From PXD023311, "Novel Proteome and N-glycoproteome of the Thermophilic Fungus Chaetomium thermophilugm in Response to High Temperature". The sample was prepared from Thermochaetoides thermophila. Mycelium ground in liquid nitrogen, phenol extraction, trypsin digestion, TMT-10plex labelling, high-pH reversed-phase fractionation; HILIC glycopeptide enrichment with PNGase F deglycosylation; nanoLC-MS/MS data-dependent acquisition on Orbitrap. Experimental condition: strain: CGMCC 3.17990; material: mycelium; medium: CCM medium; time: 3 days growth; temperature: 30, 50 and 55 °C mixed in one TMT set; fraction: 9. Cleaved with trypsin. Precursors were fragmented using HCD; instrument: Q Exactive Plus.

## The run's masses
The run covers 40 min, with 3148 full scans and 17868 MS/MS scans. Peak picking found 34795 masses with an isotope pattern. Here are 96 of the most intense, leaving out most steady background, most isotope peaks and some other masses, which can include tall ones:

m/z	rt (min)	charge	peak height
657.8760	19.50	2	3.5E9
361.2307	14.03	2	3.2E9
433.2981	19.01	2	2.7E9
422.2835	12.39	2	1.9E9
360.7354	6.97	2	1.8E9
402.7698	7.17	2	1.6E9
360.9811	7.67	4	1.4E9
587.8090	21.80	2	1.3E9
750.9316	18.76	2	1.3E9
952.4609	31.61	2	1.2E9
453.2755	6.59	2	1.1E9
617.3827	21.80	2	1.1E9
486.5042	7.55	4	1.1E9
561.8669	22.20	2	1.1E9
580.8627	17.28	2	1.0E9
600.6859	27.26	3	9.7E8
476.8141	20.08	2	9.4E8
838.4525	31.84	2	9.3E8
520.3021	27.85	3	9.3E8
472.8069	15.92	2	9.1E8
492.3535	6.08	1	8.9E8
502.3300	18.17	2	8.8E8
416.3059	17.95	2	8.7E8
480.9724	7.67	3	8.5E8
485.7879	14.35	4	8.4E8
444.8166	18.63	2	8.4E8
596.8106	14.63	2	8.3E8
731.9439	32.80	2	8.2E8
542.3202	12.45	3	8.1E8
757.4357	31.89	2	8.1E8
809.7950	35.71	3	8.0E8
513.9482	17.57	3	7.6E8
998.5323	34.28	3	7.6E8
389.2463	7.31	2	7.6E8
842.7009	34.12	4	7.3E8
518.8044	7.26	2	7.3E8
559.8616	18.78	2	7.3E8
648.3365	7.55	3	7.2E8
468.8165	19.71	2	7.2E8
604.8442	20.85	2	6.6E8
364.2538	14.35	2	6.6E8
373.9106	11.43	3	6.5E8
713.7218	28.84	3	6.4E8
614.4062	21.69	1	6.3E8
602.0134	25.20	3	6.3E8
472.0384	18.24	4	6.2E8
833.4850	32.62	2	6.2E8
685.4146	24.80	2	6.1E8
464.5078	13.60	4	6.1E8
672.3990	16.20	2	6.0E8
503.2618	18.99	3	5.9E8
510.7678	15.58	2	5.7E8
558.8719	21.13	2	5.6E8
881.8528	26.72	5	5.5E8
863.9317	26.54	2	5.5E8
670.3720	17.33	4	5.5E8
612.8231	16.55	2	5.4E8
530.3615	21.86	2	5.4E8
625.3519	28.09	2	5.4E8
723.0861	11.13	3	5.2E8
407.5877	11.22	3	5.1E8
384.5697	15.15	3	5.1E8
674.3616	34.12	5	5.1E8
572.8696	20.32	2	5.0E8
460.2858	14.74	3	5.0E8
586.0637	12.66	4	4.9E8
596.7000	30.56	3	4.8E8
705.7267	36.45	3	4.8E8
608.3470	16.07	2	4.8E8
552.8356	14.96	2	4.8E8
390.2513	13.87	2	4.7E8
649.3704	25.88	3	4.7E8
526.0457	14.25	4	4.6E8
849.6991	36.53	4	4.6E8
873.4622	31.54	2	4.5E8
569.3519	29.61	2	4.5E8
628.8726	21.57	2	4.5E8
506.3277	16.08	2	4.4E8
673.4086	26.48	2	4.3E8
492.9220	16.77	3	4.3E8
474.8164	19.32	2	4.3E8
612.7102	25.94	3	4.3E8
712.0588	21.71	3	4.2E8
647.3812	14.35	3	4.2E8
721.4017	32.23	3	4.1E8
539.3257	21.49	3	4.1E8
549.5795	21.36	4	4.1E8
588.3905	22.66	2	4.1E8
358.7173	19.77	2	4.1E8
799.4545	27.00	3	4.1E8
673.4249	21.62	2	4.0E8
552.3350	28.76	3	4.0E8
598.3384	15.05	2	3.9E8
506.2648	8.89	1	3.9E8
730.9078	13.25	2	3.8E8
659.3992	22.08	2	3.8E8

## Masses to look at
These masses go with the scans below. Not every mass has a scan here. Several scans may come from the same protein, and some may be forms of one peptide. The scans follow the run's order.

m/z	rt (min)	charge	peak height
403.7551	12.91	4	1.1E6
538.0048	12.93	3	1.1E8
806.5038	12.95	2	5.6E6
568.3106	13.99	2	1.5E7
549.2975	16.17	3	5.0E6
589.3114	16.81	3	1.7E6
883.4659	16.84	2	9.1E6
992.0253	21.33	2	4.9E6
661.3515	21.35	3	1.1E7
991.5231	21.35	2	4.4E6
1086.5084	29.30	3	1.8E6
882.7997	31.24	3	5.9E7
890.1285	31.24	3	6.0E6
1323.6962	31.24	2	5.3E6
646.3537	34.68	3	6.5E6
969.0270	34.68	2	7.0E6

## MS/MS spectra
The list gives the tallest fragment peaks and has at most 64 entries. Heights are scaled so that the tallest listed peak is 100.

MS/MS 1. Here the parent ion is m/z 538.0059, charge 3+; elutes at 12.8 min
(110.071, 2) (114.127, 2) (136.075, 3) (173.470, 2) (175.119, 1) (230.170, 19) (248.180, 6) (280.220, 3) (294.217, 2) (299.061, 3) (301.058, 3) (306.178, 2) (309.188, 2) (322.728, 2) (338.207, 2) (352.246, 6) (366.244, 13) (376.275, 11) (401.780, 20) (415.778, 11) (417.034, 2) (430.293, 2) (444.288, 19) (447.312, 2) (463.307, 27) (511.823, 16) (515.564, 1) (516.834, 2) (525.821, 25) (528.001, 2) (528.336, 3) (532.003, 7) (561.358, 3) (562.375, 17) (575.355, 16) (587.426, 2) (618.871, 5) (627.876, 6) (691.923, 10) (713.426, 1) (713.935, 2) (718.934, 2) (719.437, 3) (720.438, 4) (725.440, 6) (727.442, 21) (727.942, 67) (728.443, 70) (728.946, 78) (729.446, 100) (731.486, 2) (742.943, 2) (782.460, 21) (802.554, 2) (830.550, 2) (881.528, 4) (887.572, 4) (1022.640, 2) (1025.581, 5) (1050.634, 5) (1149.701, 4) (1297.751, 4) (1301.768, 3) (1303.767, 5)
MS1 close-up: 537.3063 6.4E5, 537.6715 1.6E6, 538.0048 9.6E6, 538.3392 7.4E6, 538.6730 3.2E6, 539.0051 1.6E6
Proposed sequence: (+229.16)-K(+229.16)GSVGYVSK(+229.16)
How sure: 99%
Could also be: -
From: ATP citrate synthase (CTHT_0015950, G0S246, Chaetomium thermophilum)
Peak annotations:
136.075  immonium Y
230.170  intact tag
294.217  b1++
322.728  b2++
366.244  b3++
376.275  y1
415.778  b4++
444.288  b5++
463.307  y2
525.821  b6++
532.003  p-H2O+++
562.375  y3
575.355  b7++
587.426  b1
618.871  b8++
725.440  y4
731.486  b3
782.460  y5
802.554  a4
830.550  b4
881.528  y6
887.572  b5
1022.640  a6
1025.581  y8
1050.634  b6
1149.701  b7

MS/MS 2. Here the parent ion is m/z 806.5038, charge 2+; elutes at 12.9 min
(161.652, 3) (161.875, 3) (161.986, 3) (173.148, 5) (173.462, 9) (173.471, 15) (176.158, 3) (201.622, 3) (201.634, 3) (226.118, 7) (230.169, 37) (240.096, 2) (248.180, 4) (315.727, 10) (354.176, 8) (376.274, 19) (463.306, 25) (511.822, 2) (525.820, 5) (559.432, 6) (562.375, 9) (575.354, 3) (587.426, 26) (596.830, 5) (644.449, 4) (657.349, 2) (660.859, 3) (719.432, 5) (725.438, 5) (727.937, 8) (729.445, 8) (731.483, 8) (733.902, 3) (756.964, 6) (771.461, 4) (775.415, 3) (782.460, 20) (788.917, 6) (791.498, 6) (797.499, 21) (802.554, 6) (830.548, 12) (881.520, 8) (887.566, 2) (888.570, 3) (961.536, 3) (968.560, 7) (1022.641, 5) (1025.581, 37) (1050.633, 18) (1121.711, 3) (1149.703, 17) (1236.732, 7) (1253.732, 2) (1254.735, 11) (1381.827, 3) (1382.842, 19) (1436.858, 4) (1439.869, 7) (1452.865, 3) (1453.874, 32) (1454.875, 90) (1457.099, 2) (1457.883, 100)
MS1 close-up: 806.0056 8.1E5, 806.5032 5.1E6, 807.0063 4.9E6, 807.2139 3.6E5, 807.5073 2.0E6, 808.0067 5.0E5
Same neutral mass as scan 1, at another charge and at about the same time. Recurring here: scan 1's b7++, y1, y2, y3, y4, y5, y6 and y8.
Proposed sequence: (+229.16)-K(+229.16)GSVGYVSK(+229.16)
How sure: 99%
Could also be: -
From: ATP citrate synthase (CTHT_0015950, G0S246, Chaetomium thermophilum)
Peak annotations:
230.169  intact tag
376.274  y1
463.306  y2
525.820  b6++
559.432  a1
562.375  y3
575.354  b7++
587.426  b1
644.449  b2
725.438  y4
731.483  b3
782.460  y5
797.499  p-H2O++
802.554  a4
830.548  b4
881.520  y6
887.566  b5
968.560  y7
1022.641  a6
1025.581  y8
1050.633  b6
1121.711  a7
1149.703  b7
1236.732  b8

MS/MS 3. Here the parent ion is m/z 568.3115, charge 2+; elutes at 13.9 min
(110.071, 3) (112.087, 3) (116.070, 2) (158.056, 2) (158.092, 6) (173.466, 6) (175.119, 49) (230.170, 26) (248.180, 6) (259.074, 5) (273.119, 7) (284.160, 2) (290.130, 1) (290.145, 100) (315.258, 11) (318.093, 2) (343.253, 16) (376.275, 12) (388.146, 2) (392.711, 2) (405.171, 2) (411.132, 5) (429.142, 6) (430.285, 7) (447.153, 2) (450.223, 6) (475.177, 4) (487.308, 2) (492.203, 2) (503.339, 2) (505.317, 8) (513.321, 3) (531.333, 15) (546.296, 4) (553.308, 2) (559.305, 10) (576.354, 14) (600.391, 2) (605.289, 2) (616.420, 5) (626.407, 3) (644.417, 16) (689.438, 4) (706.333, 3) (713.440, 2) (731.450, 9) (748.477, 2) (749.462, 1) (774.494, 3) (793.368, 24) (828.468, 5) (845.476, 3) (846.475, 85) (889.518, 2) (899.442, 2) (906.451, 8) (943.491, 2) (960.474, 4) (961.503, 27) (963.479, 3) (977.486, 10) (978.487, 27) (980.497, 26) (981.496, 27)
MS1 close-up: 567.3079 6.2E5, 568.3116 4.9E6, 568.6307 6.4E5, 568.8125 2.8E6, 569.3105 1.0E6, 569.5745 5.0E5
Proposed sequence: (+229.16)-ISTISDDR
How sure: 99%
Could also be: -
From: ATP citrate synthase (CTHT_0015950, G0S246, Chaetomium thermophilum)
Peak annotations:
112.087  immonium R-NH3
158.092  y1-NH3
175.119  y1
230.170  intact tag
273.119  y2-NH3
290.145  y2
315.258  a1
318.093  internal-SDD
343.253  b1
388.146  y3-NH3
405.171  y3
430.285  b2
475.177  y4-NH3
492.203  y4
503.339  a3
513.321  b3-H2O
531.333  b3
559.305  p-H2O++
605.289  y5
616.420  a4
626.407  b4-H2O
644.417  b4
706.333  y6
713.440  b5-H2O
731.450  b5
793.368  y7
828.468  b6-H2O
846.475  b6
943.491  b7-H2O
961.503  b7

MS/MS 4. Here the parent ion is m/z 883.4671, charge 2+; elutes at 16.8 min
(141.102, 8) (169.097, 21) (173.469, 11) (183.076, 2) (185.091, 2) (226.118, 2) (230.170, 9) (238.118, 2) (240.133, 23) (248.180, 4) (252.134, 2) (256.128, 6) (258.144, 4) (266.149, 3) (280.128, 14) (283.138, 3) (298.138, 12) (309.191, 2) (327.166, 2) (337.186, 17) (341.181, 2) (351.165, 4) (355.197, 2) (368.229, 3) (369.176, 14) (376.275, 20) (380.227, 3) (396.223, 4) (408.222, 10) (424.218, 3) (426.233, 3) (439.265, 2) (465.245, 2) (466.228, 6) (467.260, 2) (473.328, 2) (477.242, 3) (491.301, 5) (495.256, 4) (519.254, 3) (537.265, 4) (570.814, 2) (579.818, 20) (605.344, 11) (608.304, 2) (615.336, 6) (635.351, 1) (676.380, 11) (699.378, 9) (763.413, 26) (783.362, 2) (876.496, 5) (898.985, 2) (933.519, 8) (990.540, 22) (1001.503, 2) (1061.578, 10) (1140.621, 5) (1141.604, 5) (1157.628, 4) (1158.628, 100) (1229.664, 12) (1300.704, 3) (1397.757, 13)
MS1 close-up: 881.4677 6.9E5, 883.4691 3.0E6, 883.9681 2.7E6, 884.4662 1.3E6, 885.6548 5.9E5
Proposed sequence: (+42.01)-ASPAPAAPAGGLSANDK(+229.16)
How sure: 99%
Could also be: -
From: ATP citrate synthase (CTHT_0015950, G0S246, Chaetomium thermophilum)
Peak annotations:
141.102  internal-PA-CO
169.097  internal-PA
183.076  b2-H2O
185.091  internal-SP
226.118  internal-PAG
230.170  intact tag
238.118  internal-SPA-H2O
240.133  internal-APA
256.128  internal-SPA
258.144  internal-GLS
266.149  internal-PAP
280.128  b3-H2O
283.138  internal-PAGG
298.138  b3
337.186  internal-PAPA
341.181  a4
351.165  b4-H2O
369.176  b4
376.275  y1
396.223  internal-PAGGL
408.222  internal-PAPAA
465.245  internal-PAAPAG
466.228  b5
491.301  y2
519.254  b6-H2O
537.265  b6
570.814  y10-H2O++
579.818  y10++
605.344  y3
608.304  b7
615.336  y11++
676.380  y4
699.378  y13++
763.413  y5
876.496  y6
933.519  y7
990.540  y8
1061.578  y9
1140.621  y10-H2O
1141.604  y10-NH3
1158.628  y10
1229.664  y11
1300.704  y12
1397.757  y13

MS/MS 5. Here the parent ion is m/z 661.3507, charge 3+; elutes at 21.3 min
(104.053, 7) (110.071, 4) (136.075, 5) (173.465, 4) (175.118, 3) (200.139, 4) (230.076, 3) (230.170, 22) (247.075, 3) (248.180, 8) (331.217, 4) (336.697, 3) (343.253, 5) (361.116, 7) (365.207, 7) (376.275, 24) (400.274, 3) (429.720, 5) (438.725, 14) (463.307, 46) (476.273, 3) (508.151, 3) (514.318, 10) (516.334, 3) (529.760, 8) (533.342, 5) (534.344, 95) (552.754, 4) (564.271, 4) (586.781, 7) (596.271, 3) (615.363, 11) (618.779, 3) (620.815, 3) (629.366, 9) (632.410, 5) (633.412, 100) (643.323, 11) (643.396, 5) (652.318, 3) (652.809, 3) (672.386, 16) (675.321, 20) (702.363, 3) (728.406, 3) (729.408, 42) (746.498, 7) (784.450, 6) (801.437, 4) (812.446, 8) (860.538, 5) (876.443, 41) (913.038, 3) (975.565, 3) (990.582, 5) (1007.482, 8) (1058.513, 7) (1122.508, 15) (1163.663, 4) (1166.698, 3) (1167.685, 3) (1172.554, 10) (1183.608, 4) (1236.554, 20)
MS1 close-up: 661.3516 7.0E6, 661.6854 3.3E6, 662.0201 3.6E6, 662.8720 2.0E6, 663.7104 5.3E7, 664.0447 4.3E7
Proposed sequence: (+229.16)-IGNTGGM(+15.99)MDNIVASK(+229.16)
How sure: 99%
Could also be: -
From: ATP citrate synthase (CTHT_0015950, G0S246, Chaetomium thermophilum)
Peak annotations:
104.053  immonium M
230.076  internal-DN
230.170  intact tag
247.075  internal-MD
343.253  b1
361.116  internal-MDN
376.275  y1
400.274  b2
463.307  y2
508.151  internal-M(+15.99)MDN
514.318  b3
516.334  y3-H2O
534.344  y3
615.363  b4
633.412  y4
672.386  b5
729.408  b6
746.498  y5
812.446  b7-CH4SO
860.538  y6
876.443  b7
975.565  y7
1007.482  b8
1058.513  b9-CH4SO
1122.508  b9
1172.554  b10-CH4SO
1236.554  b10

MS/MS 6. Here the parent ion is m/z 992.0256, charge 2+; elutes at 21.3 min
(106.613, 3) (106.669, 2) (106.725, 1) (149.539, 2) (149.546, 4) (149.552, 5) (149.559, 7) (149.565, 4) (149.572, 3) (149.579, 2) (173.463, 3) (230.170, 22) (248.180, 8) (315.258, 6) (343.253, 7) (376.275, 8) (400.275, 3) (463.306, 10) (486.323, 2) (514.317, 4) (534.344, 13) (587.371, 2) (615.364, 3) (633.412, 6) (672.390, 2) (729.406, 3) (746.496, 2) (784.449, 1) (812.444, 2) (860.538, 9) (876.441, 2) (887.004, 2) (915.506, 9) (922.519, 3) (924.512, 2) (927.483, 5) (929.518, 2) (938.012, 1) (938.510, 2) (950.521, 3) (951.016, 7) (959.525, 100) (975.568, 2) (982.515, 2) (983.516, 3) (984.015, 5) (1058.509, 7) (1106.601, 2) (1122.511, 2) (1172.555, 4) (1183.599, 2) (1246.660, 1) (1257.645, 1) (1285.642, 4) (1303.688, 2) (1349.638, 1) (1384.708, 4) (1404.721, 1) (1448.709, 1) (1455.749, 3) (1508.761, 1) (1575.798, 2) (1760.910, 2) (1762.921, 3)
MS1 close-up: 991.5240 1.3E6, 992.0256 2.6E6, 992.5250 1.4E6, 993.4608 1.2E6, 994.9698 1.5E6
Proposed sequence: (+229.16)-IGNTGGM(+15.99)MDNIVASK(+229.16) via the M+1 peak
How sure: 99%
Could also be: -
From: ATP citrate synthase (CTHT_0015950, G0S246, Chaetomium thermophilum)
Peak annotations:
230.170  intact tag
315.258  a1
343.253  b1
376.275  y1
400.275  b2
463.306  y2
486.323  a3
514.317  b3
534.344  y3
587.371  a4
615.364  b4
633.412  y4
672.390  b5
729.406  b6
746.496  y5
812.444  b7-CH4SO
860.538  y6
876.441  b7
959.525  p-CH4SO++
975.568  y7
982.515  p-H2O++
1058.509  b9-CH4SO
1106.601  y8
1122.511  b9
1172.555  b10-CH4SO
1246.660  y10-CH4SO
1285.642  b11-CH4SO
1303.688  y11-CH4SO
1349.638  b11
1384.708  b12-CH4SO
1448.709  b12
1455.749  b13-CH4SO
1575.798  y14-CH4SO

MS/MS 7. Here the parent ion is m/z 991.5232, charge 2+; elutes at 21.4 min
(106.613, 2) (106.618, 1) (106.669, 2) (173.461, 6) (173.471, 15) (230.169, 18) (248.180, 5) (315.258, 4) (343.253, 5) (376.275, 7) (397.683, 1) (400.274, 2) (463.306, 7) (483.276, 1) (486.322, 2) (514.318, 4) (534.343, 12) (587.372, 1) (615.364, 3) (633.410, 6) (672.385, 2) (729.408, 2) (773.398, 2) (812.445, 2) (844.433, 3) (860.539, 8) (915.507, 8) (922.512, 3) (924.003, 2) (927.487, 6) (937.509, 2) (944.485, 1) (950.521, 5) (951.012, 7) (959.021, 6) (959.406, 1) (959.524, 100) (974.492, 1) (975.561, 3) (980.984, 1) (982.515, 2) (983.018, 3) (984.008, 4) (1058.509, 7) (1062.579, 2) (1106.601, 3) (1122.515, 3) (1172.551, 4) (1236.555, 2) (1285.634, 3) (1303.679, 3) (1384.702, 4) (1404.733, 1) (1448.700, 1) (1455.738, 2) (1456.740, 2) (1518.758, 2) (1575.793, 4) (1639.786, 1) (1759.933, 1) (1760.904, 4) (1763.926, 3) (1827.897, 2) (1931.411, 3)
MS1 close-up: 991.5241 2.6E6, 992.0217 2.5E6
Same neutral mass as scan 5, in a different charge state and at about the same time. Recurring here: scan 5's b9, b10, y1, y2, y3, y4, y6 and y7.
Proposed sequence: (+229.16)-IGNTGGM(+15.99)MDNIVASK(+229.16)
How sure: 95%
Could also be: -
From: ATP citrate synthase (CTHT_0015950, G0S246, Chaetomium thermophilum)
Peak annotations:
230.169  intact tag
315.258  a1
343.253  b1
376.275  y1
400.274  b2
463.306  y2
486.322  a3
514.318  b3
534.343  y3
587.372  a4
615.364  b4
633.410  y4
672.385  b5
729.408  b6
812.445  b7-CH4SO
860.539  y6
959.524  p-CH4SO++
975.561  y7
982.515  p-H2O++
983.018  p-NH3++
1058.509  b9-CH4SO
1106.601  y8
1122.515  b9
1172.551  b10-CH4SO
1236.555  b10
1285.634  b11-CH4SO
1303.679  y11-CH4SO
1384.702  b12-CH4SO
1404.733  y12-CH4SO
1448.700  b12
1455.738  b13-CH4SO
1456.740  b13-CH4SO isotope
1575.793  y14-CH4SO
1639.786  y14

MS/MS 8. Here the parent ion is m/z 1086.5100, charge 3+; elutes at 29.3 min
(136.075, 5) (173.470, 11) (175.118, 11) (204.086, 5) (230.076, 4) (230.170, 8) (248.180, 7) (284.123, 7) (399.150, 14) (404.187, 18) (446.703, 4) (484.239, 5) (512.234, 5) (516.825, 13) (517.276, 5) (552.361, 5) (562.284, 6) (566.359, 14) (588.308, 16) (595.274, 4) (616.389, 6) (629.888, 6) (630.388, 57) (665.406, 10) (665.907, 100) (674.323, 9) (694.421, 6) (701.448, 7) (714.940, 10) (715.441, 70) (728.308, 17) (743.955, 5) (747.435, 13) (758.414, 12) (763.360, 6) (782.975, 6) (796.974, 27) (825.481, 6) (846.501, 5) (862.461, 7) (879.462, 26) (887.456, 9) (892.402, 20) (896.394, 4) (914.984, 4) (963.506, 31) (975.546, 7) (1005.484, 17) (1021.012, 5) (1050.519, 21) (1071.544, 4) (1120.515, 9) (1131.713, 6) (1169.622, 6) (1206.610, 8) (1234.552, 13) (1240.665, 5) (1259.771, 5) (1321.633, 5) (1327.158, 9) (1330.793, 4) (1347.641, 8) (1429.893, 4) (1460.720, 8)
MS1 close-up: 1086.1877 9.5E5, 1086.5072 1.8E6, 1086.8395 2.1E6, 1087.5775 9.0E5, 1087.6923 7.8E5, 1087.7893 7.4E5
Proposed sequence: (+229.16)-SGGMSNELN(+0.98)NIISQC(+57.02)TDGVYEGIAIGGDR
How sure: 90%
Could also be: (+229.16)-SGGMSNELNN(+0.98)IISQC(+57.02)TDGVYEGIAIGGDR [5%]
From: ATP citrate synthase (CTHT_0015950, G0S246, Chaetomium thermophilum)
Peak annotations for the first candidate:
136.075  immonium Y
175.118  y1
230.076  internal-GGD
230.170  intact tag
404.187  y4
517.276  y5
562.284  b4
588.308  y6
758.414  y8
763.360  b6
887.456  y9
892.402  b7
1005.484  b8
1050.519  y10
1120.515  b9
1206.610  y12
1234.552  b10
1321.633  y13
1347.641  b11
1460.720  b12

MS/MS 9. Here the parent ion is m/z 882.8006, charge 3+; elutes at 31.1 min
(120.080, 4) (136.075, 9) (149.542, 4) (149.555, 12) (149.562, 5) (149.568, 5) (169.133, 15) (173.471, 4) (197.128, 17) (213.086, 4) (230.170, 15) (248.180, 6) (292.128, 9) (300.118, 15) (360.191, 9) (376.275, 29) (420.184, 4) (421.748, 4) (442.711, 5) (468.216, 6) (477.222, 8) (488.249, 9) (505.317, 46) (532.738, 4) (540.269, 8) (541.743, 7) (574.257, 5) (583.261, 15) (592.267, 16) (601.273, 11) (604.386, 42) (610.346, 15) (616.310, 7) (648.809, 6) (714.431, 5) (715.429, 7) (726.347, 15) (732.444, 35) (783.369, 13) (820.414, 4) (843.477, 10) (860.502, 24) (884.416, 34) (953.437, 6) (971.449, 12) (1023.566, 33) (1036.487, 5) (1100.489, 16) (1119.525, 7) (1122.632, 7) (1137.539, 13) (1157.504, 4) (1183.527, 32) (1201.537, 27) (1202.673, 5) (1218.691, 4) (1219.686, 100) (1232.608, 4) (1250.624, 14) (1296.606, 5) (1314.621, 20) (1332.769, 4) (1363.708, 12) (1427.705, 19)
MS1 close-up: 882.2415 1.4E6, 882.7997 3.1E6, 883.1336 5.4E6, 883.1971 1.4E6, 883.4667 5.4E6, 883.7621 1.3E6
Proposed sequence: (+229.16)-M(+15.99)YWGTSETLLPVYQQVEK(+229.16)
How sure: 99%
Could also be: -
From: ATP citrate synthase (CTHT_0015950, G0S246, Chaetomium thermophilum)
Peak annotations:
136.075  immonium Y
169.133  internal-PV-CO
197.128  internal-PV
230.170  intact tag
292.128  internal-YQ
360.191  internal-PVY
376.275  y1
420.184  internal-YQQ
421.748  y5-H2O++
488.249  internal-PVYQ
505.317  y2
540.269  b2
604.386  y3
610.346  y8++
616.310  internal-PVYQQ
714.431  y4-H2O
726.347  b3
732.444  y4
783.369  b4
820.414  b5-CH4SO
843.477  y5-NH3
860.502  y5
884.416  b5
953.437  b6-H2O
971.449  b6
1023.566  y6
1036.487  b7-CH4SO
1100.489  b7
1122.632  y7
1137.539  b8-CH4SO
1183.527  b8-H2O
1201.537  b8
1219.686  y8
1250.624  b9-CH4SO
1296.606  b9-H2O
1314.621  b9
1332.769  y9
1363.708  b10-CH4SO
1427.705  b10

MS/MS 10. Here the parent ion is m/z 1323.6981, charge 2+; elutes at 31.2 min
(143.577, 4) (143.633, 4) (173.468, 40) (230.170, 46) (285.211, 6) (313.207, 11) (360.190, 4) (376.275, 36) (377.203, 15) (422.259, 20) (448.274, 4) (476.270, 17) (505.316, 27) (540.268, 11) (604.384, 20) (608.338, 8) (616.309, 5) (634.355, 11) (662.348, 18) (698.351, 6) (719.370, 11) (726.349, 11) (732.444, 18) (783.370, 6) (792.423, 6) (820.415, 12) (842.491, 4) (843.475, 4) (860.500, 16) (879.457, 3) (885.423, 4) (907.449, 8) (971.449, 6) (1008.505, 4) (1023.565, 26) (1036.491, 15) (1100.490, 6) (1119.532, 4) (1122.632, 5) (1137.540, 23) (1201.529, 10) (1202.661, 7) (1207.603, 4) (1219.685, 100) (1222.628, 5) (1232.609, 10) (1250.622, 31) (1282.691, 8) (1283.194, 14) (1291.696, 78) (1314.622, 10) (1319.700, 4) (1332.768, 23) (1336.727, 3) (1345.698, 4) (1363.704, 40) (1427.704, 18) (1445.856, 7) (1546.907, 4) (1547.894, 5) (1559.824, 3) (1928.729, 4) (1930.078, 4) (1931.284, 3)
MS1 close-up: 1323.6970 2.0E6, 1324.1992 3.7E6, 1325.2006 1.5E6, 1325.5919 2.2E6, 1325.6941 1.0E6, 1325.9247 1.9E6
Same neutral mass as scan 9, in a different charge state and at about the same time. Recurring here: that scan's y2, y3, y4, y5, y6, y7, y8 and y9.
Proposed sequence: (+229.16)-M(+15.99)YWGTSETLLPVYQQVEK(+229.16)
How sure: 99%
Could also be: -
From: ATP citrate synthase (CTHT_0015950, G0S246, Chaetomium thermophilum)
Peak annotations:
230.170  intact tag
360.190  internal-PVY
376.275  y1
377.203  b1
476.270  b2-CH4SO
505.316  y2
540.268  b2
604.384  y3
616.309  internal-PVYQQ
662.348  b3-CH4SO
698.351  a3
719.370  b4-CH4SO
726.349  b3
732.444  y4
783.370  b4
820.415  b5-CH4SO
842.491  y5-H2O
843.475  y5-NH3
860.500  y5
907.449  b6-CH4SO
971.449  b6
1023.565  y6
1036.491  b7-CH4SO
1100.490  b7
1122.632  y7
1137.540  b8-CH4SO
1201.529  b8
1202.661  y8-NH3
1219.685  y8
1250.622  b9-CH4SO
1291.696  p-CH4SO++
1314.622  b9
1332.768  y9
1363.704  b10-CH4SO
1427.704  b10
1445.856  y10
1546.907  y11
1559.824  b12-CH4SO

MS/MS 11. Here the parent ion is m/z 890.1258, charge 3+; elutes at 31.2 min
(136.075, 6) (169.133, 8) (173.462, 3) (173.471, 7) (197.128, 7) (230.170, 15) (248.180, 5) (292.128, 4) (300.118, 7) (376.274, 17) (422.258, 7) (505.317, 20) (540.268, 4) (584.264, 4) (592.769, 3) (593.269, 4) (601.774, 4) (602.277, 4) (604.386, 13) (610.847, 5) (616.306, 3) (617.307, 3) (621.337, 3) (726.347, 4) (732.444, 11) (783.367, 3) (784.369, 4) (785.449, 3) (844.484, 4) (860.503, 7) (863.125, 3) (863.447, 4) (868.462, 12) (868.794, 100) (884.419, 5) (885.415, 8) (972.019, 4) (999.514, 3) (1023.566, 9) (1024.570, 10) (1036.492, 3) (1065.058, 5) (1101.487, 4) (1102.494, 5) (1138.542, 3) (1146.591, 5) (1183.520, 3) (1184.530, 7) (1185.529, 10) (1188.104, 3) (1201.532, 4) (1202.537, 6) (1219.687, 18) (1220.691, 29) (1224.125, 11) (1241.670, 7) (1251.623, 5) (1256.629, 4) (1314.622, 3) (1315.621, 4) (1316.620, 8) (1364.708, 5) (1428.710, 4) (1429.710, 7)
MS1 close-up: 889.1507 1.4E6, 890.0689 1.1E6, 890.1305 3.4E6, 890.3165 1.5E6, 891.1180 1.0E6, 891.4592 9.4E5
Proposed sequence: no reliable match

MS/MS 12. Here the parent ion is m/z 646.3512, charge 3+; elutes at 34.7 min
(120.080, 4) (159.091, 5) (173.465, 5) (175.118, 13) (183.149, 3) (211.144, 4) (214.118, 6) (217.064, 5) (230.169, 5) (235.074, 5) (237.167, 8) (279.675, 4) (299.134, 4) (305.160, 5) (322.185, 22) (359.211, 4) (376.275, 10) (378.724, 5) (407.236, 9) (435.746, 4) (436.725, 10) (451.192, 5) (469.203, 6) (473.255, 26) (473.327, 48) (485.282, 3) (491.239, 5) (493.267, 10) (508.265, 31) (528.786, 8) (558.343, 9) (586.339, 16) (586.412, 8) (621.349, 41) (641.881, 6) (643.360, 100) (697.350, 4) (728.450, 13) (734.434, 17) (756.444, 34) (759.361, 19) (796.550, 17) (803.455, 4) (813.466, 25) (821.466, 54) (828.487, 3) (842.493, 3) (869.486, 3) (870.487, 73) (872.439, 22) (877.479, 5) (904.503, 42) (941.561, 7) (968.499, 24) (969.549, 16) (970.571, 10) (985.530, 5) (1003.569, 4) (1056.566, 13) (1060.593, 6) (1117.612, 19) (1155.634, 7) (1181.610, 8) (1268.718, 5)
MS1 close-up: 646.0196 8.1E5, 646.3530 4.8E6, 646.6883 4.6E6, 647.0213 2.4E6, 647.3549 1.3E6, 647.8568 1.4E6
Proposed sequence: (+229.16)-ENIGIGGVM(+15.99)SLLWFR
How sure: 99%
Could also be: -
From: ATP citrate synthase (CTHT_0015950, G0S246, Chaetomium thermophilum)
Peak annotations:
120.080  immonium F
159.091  immonium W
175.118  y1
214.118  internal-GGV
217.064  internal-M(+15.99)S-H2O
230.169  intact tag
235.074  internal-M(+15.99)S
305.160  y2-NH3
322.185  y2
359.211  b1
473.255  b2
491.239  y3-NH3
508.265  y3
558.343  a3
586.339  b3
621.349  y4
643.360  b4
728.450  a5
734.434  y5
756.444  b5
803.455  y6-H2O
813.466  b6
821.466  y6
842.493  a7
870.487  b7
904.503  y7-CH4SO
941.561  a8
968.499  y7
969.549  b8
1003.569  y8-CH4SO
1060.593  y9-CH4SO
1117.612  y10-CH4SO
1181.610  y10

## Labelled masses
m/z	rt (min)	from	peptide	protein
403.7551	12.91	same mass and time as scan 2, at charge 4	(+229.16)-K(+229.16)GSVGYVSK(+229.16)	ATP citrate synthase (G0S246)
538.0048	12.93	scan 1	(+229.16)-K(+229.16)GSVGYVSK(+229.16)	ATP citrate synthase (G0S246)
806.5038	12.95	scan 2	(+229.16)-K(+229.16)GSVGYVSK(+229.16)	ATP citrate synthase (G0S246)
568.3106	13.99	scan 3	(+229.16)-ISTISDDR	ATP citrate synthase (G0S246)
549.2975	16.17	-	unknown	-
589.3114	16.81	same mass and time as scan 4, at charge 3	(+42.01)-ASPAPAAPAGGLSANDK(+229.16)	ATP citrate synthase (G0S246)
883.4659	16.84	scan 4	(+42.01)-ASPAPAAPAGGLSANDK(+229.16)	ATP citrate synthase (G0S246)
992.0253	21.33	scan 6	(+229.16)-IGNTGGM(+15.99)MDNIVASK(+229.16) via the M+1 peak	ATP citrate synthase (G0S246)
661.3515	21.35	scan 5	(+229.16)-IGNTGGM(+15.99)MDNIVASK(+229.16)	ATP citrate synthase (G0S246)
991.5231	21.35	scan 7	(+229.16)-IGNTGGM(+15.99)MDNIVASK(+229.16)	ATP citrate synthase (G0S246)
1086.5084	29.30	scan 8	(+229.16)-SGGMSNELN(+0.98)NIISQC(+57.02)TDGVYEGIAIGGDR (site uncertain)	ATP citrate synthase (G0S246)
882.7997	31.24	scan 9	(+229.16)-M(+15.99)YWGTSETLLPVYQQVEK(+229.16)	ATP citrate synthase (G0S246)
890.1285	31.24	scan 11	unknown	-
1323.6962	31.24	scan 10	(+229.16)-M(+15.99)YWGTSETLLPVYQQVEK(+229.16)	ATP citrate synthase (G0S246)
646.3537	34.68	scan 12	(+229.16)-ENIGIGGVM(+15.99)SLLWFR	ATP citrate synthase (G0S246)
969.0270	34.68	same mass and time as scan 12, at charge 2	(+229.16)-ENIGIGGVM(+15.99)SLLWFR	ATP citrate synthase (G0S246)

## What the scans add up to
- Scans 1, 2, 3, 4, 5, 6, 7, 8, 9, 10 and 12: 7 peptides of ATP citrate synthase (CTHT_0015950, G0S246, Chaetomium thermophilum). These scans cover residues 2-18, 86-103, 181-195, 199-236, 386-393 and 410-424 of its 659 residues.